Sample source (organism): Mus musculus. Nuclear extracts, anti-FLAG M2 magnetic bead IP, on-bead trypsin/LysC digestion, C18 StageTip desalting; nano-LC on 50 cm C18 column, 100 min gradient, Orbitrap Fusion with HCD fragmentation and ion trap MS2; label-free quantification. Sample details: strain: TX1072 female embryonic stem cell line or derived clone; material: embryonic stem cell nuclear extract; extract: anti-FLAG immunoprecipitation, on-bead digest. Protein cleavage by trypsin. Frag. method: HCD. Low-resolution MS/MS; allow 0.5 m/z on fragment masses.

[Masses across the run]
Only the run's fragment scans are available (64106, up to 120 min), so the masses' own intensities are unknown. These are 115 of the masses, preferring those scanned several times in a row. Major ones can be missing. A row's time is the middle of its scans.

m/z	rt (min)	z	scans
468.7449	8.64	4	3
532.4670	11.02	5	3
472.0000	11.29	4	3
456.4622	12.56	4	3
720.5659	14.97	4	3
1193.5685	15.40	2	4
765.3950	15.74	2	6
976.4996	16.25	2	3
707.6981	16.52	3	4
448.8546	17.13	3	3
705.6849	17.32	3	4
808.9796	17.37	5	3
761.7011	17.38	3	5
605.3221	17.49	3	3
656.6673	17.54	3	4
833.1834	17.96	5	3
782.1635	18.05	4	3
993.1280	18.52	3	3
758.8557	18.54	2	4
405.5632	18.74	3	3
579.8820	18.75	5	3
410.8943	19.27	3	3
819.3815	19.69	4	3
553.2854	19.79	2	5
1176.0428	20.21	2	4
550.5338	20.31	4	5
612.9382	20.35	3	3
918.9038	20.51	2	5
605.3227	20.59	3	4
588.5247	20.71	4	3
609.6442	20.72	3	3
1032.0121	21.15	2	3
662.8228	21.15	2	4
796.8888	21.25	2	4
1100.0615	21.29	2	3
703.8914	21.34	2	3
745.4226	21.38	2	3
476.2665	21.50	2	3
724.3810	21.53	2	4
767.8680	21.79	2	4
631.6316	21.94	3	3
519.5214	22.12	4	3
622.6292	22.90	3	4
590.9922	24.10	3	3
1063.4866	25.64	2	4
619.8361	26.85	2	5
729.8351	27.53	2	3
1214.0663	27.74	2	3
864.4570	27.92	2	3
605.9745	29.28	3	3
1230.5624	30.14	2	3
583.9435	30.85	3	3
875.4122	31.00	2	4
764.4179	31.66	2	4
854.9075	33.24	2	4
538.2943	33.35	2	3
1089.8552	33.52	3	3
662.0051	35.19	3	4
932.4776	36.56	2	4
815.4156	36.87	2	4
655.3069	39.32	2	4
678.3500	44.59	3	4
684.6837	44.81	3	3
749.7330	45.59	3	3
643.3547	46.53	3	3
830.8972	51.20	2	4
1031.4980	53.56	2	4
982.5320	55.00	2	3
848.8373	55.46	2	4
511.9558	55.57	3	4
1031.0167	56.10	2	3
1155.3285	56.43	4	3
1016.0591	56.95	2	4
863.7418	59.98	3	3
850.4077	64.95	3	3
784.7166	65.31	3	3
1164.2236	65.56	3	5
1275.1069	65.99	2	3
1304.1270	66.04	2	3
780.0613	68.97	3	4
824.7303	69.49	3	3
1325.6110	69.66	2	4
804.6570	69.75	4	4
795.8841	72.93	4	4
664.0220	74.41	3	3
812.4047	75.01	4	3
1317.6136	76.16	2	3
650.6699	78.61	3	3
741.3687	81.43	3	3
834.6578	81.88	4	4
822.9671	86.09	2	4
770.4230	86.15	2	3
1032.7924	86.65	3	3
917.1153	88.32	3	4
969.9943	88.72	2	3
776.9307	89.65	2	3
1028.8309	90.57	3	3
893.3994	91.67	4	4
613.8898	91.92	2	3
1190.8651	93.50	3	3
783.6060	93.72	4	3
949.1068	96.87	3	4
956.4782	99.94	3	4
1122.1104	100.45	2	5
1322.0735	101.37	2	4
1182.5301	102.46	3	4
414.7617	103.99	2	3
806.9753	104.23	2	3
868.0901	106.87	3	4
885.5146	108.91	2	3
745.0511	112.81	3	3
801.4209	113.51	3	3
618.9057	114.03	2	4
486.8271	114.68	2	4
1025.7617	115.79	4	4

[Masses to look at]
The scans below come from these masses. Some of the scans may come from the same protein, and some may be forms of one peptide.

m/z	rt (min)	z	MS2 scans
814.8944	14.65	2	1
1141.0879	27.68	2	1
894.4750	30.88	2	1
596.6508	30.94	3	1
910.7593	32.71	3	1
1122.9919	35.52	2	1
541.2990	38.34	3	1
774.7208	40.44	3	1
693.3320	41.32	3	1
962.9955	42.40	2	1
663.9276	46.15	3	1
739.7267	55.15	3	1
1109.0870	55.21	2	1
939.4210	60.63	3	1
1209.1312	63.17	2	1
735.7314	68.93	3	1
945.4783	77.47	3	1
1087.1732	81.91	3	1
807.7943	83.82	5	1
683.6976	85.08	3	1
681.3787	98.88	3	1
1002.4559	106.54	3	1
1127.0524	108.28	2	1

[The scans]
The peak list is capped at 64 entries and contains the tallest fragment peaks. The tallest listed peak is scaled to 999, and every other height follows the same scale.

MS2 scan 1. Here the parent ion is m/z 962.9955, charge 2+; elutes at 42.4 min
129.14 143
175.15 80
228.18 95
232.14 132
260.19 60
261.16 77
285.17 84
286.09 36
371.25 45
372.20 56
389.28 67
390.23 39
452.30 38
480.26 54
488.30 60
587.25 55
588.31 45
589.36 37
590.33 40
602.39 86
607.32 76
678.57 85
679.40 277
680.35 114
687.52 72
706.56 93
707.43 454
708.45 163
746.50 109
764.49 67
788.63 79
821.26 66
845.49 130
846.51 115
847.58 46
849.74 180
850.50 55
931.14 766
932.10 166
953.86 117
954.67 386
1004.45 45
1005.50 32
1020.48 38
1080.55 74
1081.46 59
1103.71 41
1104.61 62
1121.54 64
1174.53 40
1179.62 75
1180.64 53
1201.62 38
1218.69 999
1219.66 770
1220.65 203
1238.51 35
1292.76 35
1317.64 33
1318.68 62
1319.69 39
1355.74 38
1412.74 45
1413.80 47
Peak identities:
ion	m/z
y1	175.15
b2	228.18
b3	285.17
y11(2+)	678.57
a7	679.40
b7	707.43
b7 M+1	708.45
y6	746.50
y13(2+)	764.49
y7	845.49
y15(2+)	849.74
p-H2O(2+)	953.86
b10	1080.55
b10 M+1	1081.46
y9-H2O	1103.71
y9-NH3	1104.61
y9	1121.54
b11	1179.62
b11 M+1	1180.64
y10-NH3	1201.62
y10	1218.69
y10 M+1	1219.66
b12	1292.76
y11	1355.74
y12	1412.74
y12 M+1	1413.80
Assignment: VQGIDGHPYIVLNNTER 99%

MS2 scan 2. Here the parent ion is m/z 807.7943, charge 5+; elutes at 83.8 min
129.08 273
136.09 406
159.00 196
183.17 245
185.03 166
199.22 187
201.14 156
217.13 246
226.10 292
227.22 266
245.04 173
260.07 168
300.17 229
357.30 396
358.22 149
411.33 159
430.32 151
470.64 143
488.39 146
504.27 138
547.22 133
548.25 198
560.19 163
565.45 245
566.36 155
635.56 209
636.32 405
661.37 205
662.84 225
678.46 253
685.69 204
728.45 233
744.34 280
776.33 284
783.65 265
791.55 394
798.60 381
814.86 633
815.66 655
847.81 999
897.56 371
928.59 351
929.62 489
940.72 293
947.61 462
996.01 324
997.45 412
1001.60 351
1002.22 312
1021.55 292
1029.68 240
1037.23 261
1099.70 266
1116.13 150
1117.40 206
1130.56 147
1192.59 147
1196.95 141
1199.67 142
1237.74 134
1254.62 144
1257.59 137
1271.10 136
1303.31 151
Peak identities: no ion series assigned
Assignment: unassigned

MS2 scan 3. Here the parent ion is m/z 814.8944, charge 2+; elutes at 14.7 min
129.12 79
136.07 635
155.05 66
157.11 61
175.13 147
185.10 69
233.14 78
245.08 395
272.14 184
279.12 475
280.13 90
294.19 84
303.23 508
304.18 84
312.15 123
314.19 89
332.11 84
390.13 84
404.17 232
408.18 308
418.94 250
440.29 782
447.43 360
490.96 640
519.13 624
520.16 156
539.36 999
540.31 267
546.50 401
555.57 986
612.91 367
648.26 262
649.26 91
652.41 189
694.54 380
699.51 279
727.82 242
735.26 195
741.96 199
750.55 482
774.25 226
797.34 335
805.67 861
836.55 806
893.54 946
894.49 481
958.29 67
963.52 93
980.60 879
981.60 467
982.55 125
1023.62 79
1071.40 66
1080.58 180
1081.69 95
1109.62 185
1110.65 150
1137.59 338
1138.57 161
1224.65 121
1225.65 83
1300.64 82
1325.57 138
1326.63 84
Peak identities: no ion series assigned
Assignment: no confident match

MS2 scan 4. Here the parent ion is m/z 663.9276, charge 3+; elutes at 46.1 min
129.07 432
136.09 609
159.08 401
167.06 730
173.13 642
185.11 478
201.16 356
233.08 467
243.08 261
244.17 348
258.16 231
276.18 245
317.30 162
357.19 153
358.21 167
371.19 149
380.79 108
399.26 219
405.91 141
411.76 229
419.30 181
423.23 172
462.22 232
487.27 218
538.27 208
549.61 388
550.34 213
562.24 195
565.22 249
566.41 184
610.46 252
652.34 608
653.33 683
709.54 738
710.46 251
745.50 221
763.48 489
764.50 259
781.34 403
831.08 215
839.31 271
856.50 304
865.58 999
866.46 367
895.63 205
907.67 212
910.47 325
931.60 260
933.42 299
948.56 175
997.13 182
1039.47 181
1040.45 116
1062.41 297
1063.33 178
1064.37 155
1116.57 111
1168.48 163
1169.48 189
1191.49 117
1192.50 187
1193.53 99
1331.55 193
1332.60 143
Peak identities:
ion	m/z
y1-H2O	129.07
Y immonium	136.09
W immonium	159.08
a2	233.08
b2-H2O	243.08
y2-H2O	258.16
y2	276.18
b7(2+)	411.76
y3	462.22
y4	565.22
y5	652.34
y12(2+)	763.48
y6	781.34
y14(2+)	865.58
y7	910.47
b8-H2O	933.42
y8	1039.47
y8 M+1	1040.45
b9-H2O	1062.41
b9-H2O M+1	1063.33
y9	1168.48
b10-H2O	1191.49
y10	1331.55
y10 M+1	1332.60
Assignment: EMGFGHYEEEESCWEK 99%

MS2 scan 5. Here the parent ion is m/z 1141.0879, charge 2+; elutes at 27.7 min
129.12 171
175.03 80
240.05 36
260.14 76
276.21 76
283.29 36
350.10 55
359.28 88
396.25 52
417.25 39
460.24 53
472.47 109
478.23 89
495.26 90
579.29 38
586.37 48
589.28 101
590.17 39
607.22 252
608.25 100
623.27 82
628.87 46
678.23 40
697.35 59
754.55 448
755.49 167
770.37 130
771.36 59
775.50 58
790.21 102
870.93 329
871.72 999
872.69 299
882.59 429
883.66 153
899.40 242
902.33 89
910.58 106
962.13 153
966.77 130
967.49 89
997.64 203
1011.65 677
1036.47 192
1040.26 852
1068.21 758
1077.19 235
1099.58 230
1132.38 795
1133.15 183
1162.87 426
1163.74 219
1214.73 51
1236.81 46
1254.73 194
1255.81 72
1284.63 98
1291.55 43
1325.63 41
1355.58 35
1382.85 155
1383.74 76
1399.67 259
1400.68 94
Peak identities:
ion	m/z
y1-H2O	129.12
a2	175.03
y2	260.14
b3	350.10
y3	359.28
b4-H2O	460.24
y4	472.47
b4	478.23
a5	579.29
y5	586.37
b5-H2O	589.28
b5	607.22
b5 M+1	608.25
y7	754.55
y7 M+1	755.49
b6	770.37
b6 M+1	771.36
y8	882.59
y8 M+1	883.66
b7	899.40
b16(2+)	962.13
y16(2+)	966.77
y9	997.64
b17(2+)	1011.65
y17(2+)	1040.26
b18(2+)	1068.21
p-H2O(2+)	1132.38
y11-H2O	1236.81
y11	1254.73
y11 M+1	1255.81
b10	1284.63
y12	1382.85
y12 M+1	1383.74
b11	1399.67
b11 M+1	1400.68
Assignment: SDFKEYEKEQDKPANLVLK 99%

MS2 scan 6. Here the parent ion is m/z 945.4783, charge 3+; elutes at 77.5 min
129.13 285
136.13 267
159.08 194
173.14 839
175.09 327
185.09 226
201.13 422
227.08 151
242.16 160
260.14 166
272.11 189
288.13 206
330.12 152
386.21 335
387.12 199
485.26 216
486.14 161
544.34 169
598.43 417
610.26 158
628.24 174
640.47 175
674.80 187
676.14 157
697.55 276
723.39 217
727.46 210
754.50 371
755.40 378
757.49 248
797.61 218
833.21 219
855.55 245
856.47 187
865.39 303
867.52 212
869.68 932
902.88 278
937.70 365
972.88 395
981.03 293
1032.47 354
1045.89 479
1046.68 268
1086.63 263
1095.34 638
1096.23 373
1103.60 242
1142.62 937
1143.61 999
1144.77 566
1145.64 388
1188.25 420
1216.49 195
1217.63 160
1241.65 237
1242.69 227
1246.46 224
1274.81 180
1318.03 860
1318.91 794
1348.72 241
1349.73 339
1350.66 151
Peak identities:
ion	m/z
a2	173.14
y1	175.09
b2	201.13
a3	260.14
y2	272.11
b3	288.13
y3	386.21
y4	485.26
y5	598.43
b7-H2O	628.24
y6	697.55
b8-H2O	727.46
y7	754.50
b15(2+)	797.61
y8	855.55
y17(2+)	937.70
y19(2+)	1045.89
y20(2+)	1095.34
y11	1142.62
y22(2+)	1188.25
y12	1241.65
y12 M+1	1242.69
y25(2+)	1318.03
Assignment: SISGDSVVSERDFTLVGDDTGVLVNPR 99%

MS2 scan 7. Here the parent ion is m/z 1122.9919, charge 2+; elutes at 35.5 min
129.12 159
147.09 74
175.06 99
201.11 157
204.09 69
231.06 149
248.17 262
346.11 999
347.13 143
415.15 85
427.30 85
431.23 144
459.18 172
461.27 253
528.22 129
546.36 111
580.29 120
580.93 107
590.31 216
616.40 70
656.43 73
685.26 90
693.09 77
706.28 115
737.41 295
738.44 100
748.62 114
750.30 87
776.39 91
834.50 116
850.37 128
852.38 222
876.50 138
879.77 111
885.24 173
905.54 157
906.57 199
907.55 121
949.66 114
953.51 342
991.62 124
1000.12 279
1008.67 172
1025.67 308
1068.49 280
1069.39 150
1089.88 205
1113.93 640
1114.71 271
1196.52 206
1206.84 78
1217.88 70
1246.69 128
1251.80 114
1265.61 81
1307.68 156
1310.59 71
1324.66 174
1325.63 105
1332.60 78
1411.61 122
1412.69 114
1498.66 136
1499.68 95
Peak identities:
ion	m/z
y1-H2O	129.12
y1	147.09
b2	231.06
y2	248.17
b3	346.11
a4	431.23
b4	459.18
y4	461.27
b5-H2O	528.22
b5	546.36
y5	590.31
y12(2+)	706.28
y6	737.41
y6 M+1	738.44
y13(2+)	750.30
y15(2+)	850.37
y7	852.38
y8	953.51
y9	1068.49
y9 M+1	1069.39
p-H2O(2+)	1113.93
y10	1196.52
y11	1324.66
y11 M+1	1325.63
y12	1411.61
y12 M+1	1412.69
y13	1498.66
y13 M+1	1499.68
Assignment: TEDISSNSSQQDTDFENVTK 99%

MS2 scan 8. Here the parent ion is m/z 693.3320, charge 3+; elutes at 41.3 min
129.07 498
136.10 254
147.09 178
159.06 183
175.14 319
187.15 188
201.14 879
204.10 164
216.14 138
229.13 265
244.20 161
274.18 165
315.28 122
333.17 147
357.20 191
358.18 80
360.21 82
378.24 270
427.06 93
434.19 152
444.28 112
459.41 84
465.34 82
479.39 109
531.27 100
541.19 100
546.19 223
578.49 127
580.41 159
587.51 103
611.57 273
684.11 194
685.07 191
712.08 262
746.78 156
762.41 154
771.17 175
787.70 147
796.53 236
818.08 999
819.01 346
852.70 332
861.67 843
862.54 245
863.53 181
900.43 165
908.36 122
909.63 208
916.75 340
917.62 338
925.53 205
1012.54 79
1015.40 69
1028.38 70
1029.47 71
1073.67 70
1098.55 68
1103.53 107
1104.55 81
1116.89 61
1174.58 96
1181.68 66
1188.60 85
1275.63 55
Peak identities:
ion	m/z
y1-H2O	129.07
y1	147.09
y2-NH3	187.15
a2	201.14
y2	204.10
b2	229.13
y3	333.17
b3	357.20
b4	444.28
b9-H2O(2+)	479.39
b5	541.19
y13(2+)	712.08
y7	762.41
y15(2+)	818.08
y16(2+)	861.67
y17(2+)	925.53
b10-NH3	1015.40
y9-H2O	1028.38
y9-NH3	1029.47
y10	1103.53
y10 M+1	1104.55
y11	1174.58
y12	1275.63
Assignment: DLQSPDFTAGFHSDKVEGK 99%

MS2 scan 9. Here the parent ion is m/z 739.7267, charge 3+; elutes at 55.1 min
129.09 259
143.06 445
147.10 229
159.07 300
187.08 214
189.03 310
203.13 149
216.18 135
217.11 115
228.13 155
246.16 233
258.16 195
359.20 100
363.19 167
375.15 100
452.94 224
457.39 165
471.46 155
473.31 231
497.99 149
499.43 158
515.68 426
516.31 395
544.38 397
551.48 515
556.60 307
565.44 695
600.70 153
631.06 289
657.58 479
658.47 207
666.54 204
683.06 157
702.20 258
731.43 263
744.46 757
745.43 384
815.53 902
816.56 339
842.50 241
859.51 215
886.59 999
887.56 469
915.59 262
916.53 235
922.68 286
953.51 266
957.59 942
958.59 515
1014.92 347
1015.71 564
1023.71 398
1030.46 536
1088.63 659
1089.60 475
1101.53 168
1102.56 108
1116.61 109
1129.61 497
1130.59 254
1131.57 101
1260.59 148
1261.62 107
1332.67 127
Peak identities:
ion	m/z
y1-H2O	129.09
y1	147.10
b2	189.03
b3-H2O or y2-H2O	228.13
y2 or b3	246.16
y3	359.20
b4	375.15
y4	473.31
b10(2+)	515.68
y5	544.38
b11(2+)	565.44
b12(2+)	631.06
y6	657.58
y6 M+1	658.47
b13(2+)	666.54
b14(2+)	702.20
y7	744.46
y7 M+1	745.43
y8	815.53
y8 M+1	816.56
y9	886.59
y9 M+1	887.56
y10	957.59
y10 M+1	958.59
y20(2+)	1014.92
b10	1030.46
y11	1088.63
y11 M+1	1089.60
b11	1129.61
b11 M+1	1130.59
b12	1260.59
b12 M+1	1261.62
Assignment: STGEAVRSQNVMAAASIANIVK 99%

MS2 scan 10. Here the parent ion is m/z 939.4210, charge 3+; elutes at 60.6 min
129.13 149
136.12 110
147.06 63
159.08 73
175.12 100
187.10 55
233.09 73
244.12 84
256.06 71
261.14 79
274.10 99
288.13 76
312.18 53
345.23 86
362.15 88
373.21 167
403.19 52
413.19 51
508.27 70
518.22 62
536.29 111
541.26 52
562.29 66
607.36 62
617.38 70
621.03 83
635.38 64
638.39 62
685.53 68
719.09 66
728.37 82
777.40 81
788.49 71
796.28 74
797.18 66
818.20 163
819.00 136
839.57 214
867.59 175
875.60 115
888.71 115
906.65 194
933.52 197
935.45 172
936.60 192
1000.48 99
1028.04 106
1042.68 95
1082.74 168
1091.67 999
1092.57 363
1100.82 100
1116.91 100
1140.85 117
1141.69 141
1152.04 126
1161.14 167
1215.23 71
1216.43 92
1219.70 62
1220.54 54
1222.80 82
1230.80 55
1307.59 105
Peak identities:
ion	m/z
y1-H2O	129.13
Y immonium	136.12
y1	147.06
b2	159.08
b3-H2O	256.06
b3	274.10
a4	345.23
b4	373.21
a5	508.27
b5-H2O	518.22
b5	536.29
y4	541.26
a6	607.36
b6-H2O	617.38
b6	635.38
y12(2+)	719.09
y19(3+)	728.37
y15(2+)	867.59
p-H2O(3+)	933.52
y19-H2O(2+)	1082.74
y19(2+)	1091.67
y21(2+)	1222.80
y11	1307.59
Assignment: GTDVYVPYTSPSLESCDEGFQHQEK 99%

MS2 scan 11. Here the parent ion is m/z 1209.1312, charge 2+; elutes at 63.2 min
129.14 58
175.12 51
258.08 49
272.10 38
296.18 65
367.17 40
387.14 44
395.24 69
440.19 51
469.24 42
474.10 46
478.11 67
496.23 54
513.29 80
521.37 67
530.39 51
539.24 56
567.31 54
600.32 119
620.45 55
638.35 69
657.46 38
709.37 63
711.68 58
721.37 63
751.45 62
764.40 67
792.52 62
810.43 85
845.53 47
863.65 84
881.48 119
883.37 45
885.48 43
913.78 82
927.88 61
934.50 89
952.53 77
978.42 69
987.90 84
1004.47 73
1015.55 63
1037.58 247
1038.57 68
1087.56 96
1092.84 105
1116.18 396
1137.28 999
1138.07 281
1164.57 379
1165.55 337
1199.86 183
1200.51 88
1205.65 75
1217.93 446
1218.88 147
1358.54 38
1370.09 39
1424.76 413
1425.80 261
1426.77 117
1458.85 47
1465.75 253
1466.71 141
Peak identities:
ion	m/z
y1	175.12
b5	440.19
y5-NH3	496.23
y5	513.29
b6-H2O	521.37
b6	539.24
y6	600.32
b7-H2O	620.45
b7	638.35
b8-H2O	721.37
b9-H2O	792.52
b9	810.43
b10-H2O	863.65
b10	881.48
y9	883.37
b11-H2O	934.50
b11	952.53
y11	1037.58
y11 M+1	1038.57
y23(2+)	1087.56
y25-H2O(2+)	1164.57
p-H2O(2+)	1199.86
y15	1465.75
y15 M+1	1466.71
Assignment: AATPVVVTAAAPAMEPGPSVSPGPSR 99%

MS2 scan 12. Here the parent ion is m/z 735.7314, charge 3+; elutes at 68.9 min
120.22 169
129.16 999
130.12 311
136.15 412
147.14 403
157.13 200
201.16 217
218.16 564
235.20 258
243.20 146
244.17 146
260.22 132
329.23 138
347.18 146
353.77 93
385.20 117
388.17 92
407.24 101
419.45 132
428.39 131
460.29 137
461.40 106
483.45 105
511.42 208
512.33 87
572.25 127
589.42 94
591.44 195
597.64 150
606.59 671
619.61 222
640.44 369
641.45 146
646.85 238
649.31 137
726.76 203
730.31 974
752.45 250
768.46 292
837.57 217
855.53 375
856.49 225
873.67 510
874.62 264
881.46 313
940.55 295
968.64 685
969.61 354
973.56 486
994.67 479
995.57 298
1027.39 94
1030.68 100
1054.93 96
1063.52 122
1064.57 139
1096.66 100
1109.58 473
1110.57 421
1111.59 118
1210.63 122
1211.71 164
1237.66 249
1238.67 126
Peak identities:
ion	m/z
a1 or y1-H2O	129.16
Y immonium	136.15
y1	147.14
y2-NH3	201.16
y2	218.16
y3-H2O	329.23
y3	347.18
b7(2+)	428.39
y4	460.29
b4	511.42
b4 M+1	512.33
y5	589.42
b10(2+)	606.59
y10(2+)	619.61
b5	640.44
b5 M+1	641.45
y6	752.45
b6	768.46
b7-H2O	837.57
b7	855.53
b7 M+1	856.49
b14(2+)	873.67
y7	881.46
a8	940.55
b8	968.64
b8 M+1	969.61
b16(2+) or y8	994.67
b9	1096.66
y9	1109.58
y9 M+1	1110.57
b10	1211.71
y10	1237.66
y10 M+1	1238.67
Assignment: RQLLEQSLKDLEYELEAK 99%

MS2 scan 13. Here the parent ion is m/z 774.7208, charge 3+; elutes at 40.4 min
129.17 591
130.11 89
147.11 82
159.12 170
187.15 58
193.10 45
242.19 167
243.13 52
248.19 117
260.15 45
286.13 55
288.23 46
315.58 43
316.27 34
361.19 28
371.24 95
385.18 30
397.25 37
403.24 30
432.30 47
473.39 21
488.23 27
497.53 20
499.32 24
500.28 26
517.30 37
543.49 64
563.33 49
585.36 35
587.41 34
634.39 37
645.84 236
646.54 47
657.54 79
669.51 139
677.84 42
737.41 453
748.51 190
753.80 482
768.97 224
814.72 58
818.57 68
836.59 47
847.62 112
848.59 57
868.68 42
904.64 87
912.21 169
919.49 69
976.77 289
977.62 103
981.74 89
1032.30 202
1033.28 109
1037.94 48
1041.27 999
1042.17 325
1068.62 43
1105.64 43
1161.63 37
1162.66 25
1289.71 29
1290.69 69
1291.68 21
Peak identities:
ion	m/z
y1-H2O	129.17
y1	147.11
b2	242.19
y2	248.19
y3	361.19
b3	371.24
y4	432.30
b4	500.28
y11(2+)	669.51
y18(3+)	737.41
p-H2O(3+)	768.97
y14(2+)	847.62
y15(2+)	912.21
y16(2+)	976.77
b16(2+)	981.74
y17-H2O(2+) or y17-NH3(2+)	1032.30
b17(2+)	1037.94
y17(2+)	1041.27
Assignment: LKEEELQDYQRAEEEALTK 99%

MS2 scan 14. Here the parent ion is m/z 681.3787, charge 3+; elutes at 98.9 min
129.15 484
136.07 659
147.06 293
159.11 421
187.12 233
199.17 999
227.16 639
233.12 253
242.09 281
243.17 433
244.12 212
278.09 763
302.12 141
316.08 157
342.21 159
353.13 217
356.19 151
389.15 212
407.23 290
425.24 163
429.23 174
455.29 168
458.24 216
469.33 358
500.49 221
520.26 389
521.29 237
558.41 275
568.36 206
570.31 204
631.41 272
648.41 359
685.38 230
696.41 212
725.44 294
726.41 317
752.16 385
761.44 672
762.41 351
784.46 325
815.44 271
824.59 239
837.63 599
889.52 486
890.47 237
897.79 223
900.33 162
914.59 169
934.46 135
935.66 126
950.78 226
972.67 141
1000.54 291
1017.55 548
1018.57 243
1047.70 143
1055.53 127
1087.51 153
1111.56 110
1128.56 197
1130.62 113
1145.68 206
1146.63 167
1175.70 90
Peak identities:
ion	m/z
y1-H2O	129.15
y1	147.06
a2	199.17
b2	227.16
y2	278.09
y3-H2O	389.15
y3	407.23
b4	469.33
y4	520.26
b5	568.36
y5	648.41
y11-H2O(2+)	685.38
y6	761.44
y6 M+1	762.41
b7	784.46
y7	889.52
y7 M+1	890.47
y8-NH3	1000.54
y8	1017.55
y8 M+1	1018.57
y9-NH3	1128.56
y9	1145.68
y9 M+1	1146.63
Assignment: LILEVSELQQQLQLEMK 99%

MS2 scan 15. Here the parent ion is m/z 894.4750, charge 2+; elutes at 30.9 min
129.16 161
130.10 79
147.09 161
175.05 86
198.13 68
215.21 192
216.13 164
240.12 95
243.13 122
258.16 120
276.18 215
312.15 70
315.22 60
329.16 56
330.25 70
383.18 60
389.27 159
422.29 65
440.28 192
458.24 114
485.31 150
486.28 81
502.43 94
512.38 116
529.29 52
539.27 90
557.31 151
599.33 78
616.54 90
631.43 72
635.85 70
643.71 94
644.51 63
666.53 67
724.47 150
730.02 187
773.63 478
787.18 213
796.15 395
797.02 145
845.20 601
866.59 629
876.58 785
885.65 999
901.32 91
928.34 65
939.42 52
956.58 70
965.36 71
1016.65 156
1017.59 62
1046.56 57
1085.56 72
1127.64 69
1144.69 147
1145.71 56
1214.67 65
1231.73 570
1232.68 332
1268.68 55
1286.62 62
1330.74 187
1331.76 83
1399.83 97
Peak identities:
ion	m/z
y1-H2O	129.16
y1	147.09
a2	215.21
b2	243.13
y2-H2O	258.16
y2	276.18
b3-H2O	312.15
b3	330.25
y3	389.27
b4-H2O	440.28
b4	458.24
y4-NH3	485.31
y4	502.43
a5	529.29
b5-H2O	539.27
b5	557.31
y10(2+)	616.54
y5	631.43
y12(2+)	730.02
y13(2+)	773.63
p-H2O(2+)	885.65
b8	901.32
y8	1016.65
y8 M+1	1017.59
y9-NH3	1127.64
y9	1144.69
y9 M+1	1145.71
y10-NH3	1214.67
y10	1231.73
y10 M+1	1232.68
b11-H2O	1268.68
b11	1286.62
y11	1330.74
y11 M+1	1331.76
b12	1399.83
Assignment: ELSQVSQEQKELLEK 99%

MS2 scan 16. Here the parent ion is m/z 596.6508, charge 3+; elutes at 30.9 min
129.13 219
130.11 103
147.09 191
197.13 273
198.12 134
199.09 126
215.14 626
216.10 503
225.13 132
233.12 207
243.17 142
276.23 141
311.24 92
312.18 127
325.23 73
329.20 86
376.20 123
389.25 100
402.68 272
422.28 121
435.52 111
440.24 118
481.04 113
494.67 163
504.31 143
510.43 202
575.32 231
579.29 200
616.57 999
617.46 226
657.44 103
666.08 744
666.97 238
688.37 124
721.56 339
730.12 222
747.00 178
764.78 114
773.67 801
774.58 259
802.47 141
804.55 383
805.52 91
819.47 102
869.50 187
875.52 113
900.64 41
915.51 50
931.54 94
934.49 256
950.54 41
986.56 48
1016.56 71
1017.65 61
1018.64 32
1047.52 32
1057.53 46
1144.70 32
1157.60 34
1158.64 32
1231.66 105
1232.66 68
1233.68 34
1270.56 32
Same neutral mass as scan 15, in a different charge state and at about the same time. The peaks in common include scan 15's y2, y3, y8, y9, y10, y10(2+), y12(2+) and y13(2+).
Peak identities:
ion	m/z
y1-H2O	129.13
y1	147.09
a2	215.14
b2-H2O	225.13
b2	243.17
y2	276.23
b3-H2O	312.18
y3	389.25
b4-H2O	440.24
b10(2+)	579.29
y10(2+)	616.57
y11(2+)	666.08
y12(2+)	730.12
y13(2+)	773.67
y8	1016.56
y9	1144.70
b10	1157.60
y10	1231.66
y10 M+1	1232.66
Assignment: ELSQVSQEQKELLEK 99%

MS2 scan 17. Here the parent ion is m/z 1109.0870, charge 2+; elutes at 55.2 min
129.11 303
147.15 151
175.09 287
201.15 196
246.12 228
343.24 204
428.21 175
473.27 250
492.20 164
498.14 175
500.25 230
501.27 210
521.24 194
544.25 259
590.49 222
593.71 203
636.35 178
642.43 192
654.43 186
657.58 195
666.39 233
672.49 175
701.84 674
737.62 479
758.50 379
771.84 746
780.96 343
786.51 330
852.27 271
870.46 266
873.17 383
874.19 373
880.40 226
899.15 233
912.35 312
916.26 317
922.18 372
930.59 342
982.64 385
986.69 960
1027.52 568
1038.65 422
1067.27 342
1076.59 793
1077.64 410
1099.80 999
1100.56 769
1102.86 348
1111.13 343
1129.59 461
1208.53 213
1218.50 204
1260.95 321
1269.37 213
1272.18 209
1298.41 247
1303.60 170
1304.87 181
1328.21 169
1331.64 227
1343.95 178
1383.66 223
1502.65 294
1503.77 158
The same neutral mass as scan 9, in a different charge state and at about the same time. The peaks in common include scan 9's b11, b12, y1, y4, y5 and y6.
Peak identities:
ion	m/z
y1-H2O	129.11
y1	147.15
b3	246.12
b5-H2O	428.21
y4	473.27
y5	544.25
y6	657.58
b15(2+)	737.62
b18(2+)	873.17
y18(2+)	922.18
y19(2+) or b20(2+)	986.69
p-H2O(2+)	1099.80
b11	1129.59
b12	1260.95
b13	1331.64
Assignment: STGEAVRSQNVMAAASIANIVK 99%

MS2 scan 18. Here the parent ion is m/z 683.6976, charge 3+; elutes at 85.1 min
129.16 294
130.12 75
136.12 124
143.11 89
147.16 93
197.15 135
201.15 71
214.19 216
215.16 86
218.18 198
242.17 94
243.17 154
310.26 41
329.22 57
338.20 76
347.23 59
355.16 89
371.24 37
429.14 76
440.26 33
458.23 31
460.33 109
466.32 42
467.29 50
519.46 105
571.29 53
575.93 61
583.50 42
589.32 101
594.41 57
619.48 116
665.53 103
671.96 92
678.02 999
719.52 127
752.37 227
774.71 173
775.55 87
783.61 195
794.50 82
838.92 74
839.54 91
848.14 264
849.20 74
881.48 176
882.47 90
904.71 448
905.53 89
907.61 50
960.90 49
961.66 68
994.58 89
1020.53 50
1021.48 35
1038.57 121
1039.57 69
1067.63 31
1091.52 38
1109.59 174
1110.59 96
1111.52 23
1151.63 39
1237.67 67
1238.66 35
Compared with scan 12, this peptide measures about 156.10 Da lighter. The peaks in common include that scan's y3, y4, y5, y6, y7, y9, y10 and y10(2+). Shifted by that mass: that scan's b4 to 355.16 (b3 here).
Peak identities:
ion	m/z
y1-H2O	129.16
Y immonium	136.12
y1	147.16
y2-NH3	201.15
a2	214.19
y2	218.18
b2	242.17
y3-H2O	329.22
b3-NH3	338.20
y3	347.23
b3	355.16
y4	460.33
b4-H2O	466.32
b4-NH3	467.29
b9-H2O(2+)	519.46
y5-H2O	571.29
b10-H2O(2+)	575.93
y5	589.32
b5-H2O	594.41
y10(2+)	619.48
p-H2O(3+)	678.02
y12(2+)	719.52
y6	752.37
y13(2+)	783.61
b7-H2O	794.50
y14-H2O(2+)	838.92
y14(2+)	848.14
y7	881.48
y7 M+1	882.47
y15(2+)	904.71
b15-H2O(2+)	907.61
y16(2+)	960.90
y8	994.58
b9-NH3	1038.57
b9-NH3 M+1	1039.57
y9-H2O	1091.52
y9	1109.59
y9 M+1	1110.59
b10-NH3	1151.63
y10	1237.67
y10 M+1	1238.66
Assignment: QLLEQSLKDLEYELEAK 99%

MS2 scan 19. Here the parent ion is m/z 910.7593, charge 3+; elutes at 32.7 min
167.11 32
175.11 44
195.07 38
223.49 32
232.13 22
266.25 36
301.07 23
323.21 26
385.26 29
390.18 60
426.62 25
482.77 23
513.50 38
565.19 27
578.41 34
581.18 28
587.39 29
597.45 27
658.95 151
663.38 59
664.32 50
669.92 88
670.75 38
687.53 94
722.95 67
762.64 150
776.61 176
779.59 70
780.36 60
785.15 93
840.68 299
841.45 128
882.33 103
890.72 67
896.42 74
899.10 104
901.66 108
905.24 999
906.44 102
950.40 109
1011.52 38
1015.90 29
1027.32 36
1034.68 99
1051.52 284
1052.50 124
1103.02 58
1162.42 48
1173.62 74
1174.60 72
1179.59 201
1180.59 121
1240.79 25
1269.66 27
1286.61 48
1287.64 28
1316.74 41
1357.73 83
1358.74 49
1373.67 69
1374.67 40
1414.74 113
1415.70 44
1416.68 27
Peak identities: no ion series assigned
Assignment: no confident match

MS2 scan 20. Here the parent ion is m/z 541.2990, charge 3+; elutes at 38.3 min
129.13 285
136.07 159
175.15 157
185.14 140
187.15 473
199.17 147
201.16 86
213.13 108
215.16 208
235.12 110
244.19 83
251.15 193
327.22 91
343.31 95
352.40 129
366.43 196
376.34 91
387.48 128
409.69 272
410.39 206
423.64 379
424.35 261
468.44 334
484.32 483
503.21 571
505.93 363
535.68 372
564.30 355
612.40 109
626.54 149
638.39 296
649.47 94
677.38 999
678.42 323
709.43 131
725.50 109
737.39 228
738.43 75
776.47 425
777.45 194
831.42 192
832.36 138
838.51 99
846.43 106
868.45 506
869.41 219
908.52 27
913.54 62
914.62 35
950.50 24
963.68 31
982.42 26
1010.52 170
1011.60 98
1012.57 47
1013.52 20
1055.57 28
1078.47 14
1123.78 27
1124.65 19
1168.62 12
Peak identities:
ion	m/z
y1	175.15
b8(2+)	423.64
y12(3+)	484.32
y13(3+)	503.21
y8(2+)	505.93
p-H2O(3+)	535.68
y4	564.30
b6	612.40
y10(2+)	626.54
y5	677.38
y5 M+1	678.42
b7	709.43
y12(2+)	725.50
y6	776.47
y6 M+1	777.45
b8	846.43
y7	913.54
y7 M+1	914.62
y8	1010.52
y8 M+1	1011.60
y9	1123.78
y9 M+1	1124.65
Assignment: DGPTKLPHVLNFQR 99%

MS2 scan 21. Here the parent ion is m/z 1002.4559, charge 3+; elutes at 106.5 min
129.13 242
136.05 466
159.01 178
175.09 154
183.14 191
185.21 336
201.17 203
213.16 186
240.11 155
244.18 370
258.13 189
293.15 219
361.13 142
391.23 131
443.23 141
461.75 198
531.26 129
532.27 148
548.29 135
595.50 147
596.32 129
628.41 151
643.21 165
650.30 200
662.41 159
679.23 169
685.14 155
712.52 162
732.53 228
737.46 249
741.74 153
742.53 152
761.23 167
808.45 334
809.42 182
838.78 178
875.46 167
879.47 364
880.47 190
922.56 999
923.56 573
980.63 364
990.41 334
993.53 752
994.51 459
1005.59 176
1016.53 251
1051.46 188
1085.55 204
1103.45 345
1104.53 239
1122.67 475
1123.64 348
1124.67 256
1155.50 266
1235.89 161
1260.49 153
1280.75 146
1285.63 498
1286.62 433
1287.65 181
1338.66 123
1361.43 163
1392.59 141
Peak identities:
ion	m/z
y1-H2O	129.13
Y immonium	136.05
a2	185.21
b2	213.16
y2	244.18
y3	391.23
b4	443.23
y8(2+)	461.75
y6	712.52
b14(2+)	732.53
y7-NH3	808.45
y7-NH3 M+1	809.42
b8	875.46
y8	922.56
y8 M+1	923.56
b9	990.41
y9	993.53
y9 M+1	994.51
b10	1103.45
y10	1122.67
y11	1285.63
y11 M+1	1286.62
b13	1392.59
Assignment: VLDDSDDDDLSSDAGSLYEAPLSYAFPK 99%

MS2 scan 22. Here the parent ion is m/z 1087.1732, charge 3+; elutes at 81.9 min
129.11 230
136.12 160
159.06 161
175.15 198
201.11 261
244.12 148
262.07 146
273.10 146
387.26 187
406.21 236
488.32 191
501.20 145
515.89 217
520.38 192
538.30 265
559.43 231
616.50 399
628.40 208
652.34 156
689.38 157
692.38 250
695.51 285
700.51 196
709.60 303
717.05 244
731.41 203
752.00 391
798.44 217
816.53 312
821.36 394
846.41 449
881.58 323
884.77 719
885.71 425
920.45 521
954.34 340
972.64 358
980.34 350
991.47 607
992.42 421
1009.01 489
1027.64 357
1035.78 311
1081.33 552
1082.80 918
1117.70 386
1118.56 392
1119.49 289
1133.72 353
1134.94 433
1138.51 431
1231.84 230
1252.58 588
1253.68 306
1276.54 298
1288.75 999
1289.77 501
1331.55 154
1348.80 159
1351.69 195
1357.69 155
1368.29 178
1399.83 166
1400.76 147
Peak identities:
ion	m/z
y1	175.15
b2	201.11
y2-H2O or a3	244.12
y2	262.07
b4	387.26
y4	406.21
y7	692.38
b14(2+)	709.60
y8	821.36
y9	920.45
b18(2+)	954.34
y10	991.47
y10 M+1	992.42
b21(2+)	1134.94
y11	1138.51
y12	1252.58
y12 M+1	1253.68
y13	1351.69
Assignment: SLADVPRECGSSQSFLTEVNFAVENGDSGSR at M+1 90%

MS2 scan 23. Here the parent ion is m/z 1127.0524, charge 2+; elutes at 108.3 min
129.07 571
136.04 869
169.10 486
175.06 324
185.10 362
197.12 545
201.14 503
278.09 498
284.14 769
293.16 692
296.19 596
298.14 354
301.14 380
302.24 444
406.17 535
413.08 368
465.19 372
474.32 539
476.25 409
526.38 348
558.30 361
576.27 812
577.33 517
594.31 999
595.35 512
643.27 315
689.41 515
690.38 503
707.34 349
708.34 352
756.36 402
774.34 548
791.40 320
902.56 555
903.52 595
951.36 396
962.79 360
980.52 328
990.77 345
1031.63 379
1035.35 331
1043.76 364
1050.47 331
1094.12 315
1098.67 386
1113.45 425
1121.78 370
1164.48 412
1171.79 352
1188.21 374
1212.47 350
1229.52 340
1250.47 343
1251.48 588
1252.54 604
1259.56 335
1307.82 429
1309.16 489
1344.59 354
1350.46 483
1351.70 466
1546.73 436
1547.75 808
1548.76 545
Peak identities:
ion	m/z
y1-H2O	129.07
Y immonium	136.04
b3-H2O	284.14
b3	302.24
b4	465.19
b5-H2O	576.27
b5	594.31
b5 M+1	595.35
b6-H2O	689.41
b6	707.34
y6	756.36
y7 or b8	903.52
y10	1164.48
y11	1251.48
y12	1350.46
y14	1546.73
Assignment: TSLYEIPVVSSSSFFEEFGK 99%

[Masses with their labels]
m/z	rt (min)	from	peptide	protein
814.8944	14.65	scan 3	unknown	-
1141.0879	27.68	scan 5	SDFKEYEKEQDKPANLVLK	Ppil4
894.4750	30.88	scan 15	ELSQVSQEQKELLEK	Cgnl1
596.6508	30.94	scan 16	ELSQVSQEQKELLEK	Cgnl1
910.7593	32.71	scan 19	unknown	-
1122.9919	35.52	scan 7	TEDISSNSSQQDTDFENVTK	Bod1l
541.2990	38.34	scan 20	DGPTKLPHVLNFQR	Cgnl1
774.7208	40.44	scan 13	LKEEELQDYQRAEEEALTK	Cgnl1
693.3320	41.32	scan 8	DLQSPDFTAGFHSDKVEGK	Ibtk
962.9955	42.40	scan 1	VQGIDGHPYIVLNNTER	Cgnl1
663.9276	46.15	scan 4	EMGFGHYEEEESCWEK	Ppil4
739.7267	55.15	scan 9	STGEAVRSQNVMAAASIANIVK	Tcp1
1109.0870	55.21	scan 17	STGEAVRSQNVMAAASIANIVK	Tcp1
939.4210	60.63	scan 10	GTDVYVPYTSPSLESCDEGFQHQEK	Qser1
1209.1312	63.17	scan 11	AATPVVVTAAAPAMEPGPSVSPGPSR	Trim35
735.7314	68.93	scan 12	RQLLEQSLKDLEYELEAK	Cgnl1
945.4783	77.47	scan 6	SISGDSVVSERDFTLVGDDTGVLVNPR	Qser1
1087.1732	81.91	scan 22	SLADVPRECGSSQSFLTEVNFAVENGDSGSR at M+1	Sav1
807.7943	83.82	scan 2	unknown	-
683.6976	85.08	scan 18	QLLEQSLKDLEYELEAK	Cgnl1
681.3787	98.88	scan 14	LILEVSELQQQLQLEMK	Cgnl1
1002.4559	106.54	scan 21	VLDDSDDDDLSSDAGSLYEAPLSYAFPK	Cgnl1
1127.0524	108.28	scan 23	TSLYEIPVVSSSSFFEEFGK	Ibtk

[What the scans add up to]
- Scans 1, 12, 13, 14, 15, 16, 18, 20 and 21: 8 peptides of Cingulin-like protein 1 (Cgnl1, Q6AW69). These scans cover residues 46-62, 135-148, 615-631, 903-917, 1012-1048 and 1262-1289 of its 1297 residues.
- Scans 4 and 5: 2 peptides of Peptidyl-prolyl cis-trans isomerase-like 4 (Ppil4, Q9CXG3). These scans cover residues 334-352 and 414-429 of its 492 residues.
- Scans 6 and 10: 2 peptides of Glutamine and serine-rich protein 1 (Qser1, A0A338P6K9). These scans cover residues 1067-1093 and 1159-1183 of its 1788 residues.
- Scans 8 and 23: 2 peptides of Inhibitor of Bruton tyrosine kinase (Ibtk, Q6ZPR6). These scans cover residues 534-553 and 1043-1061 of its 1352 residues.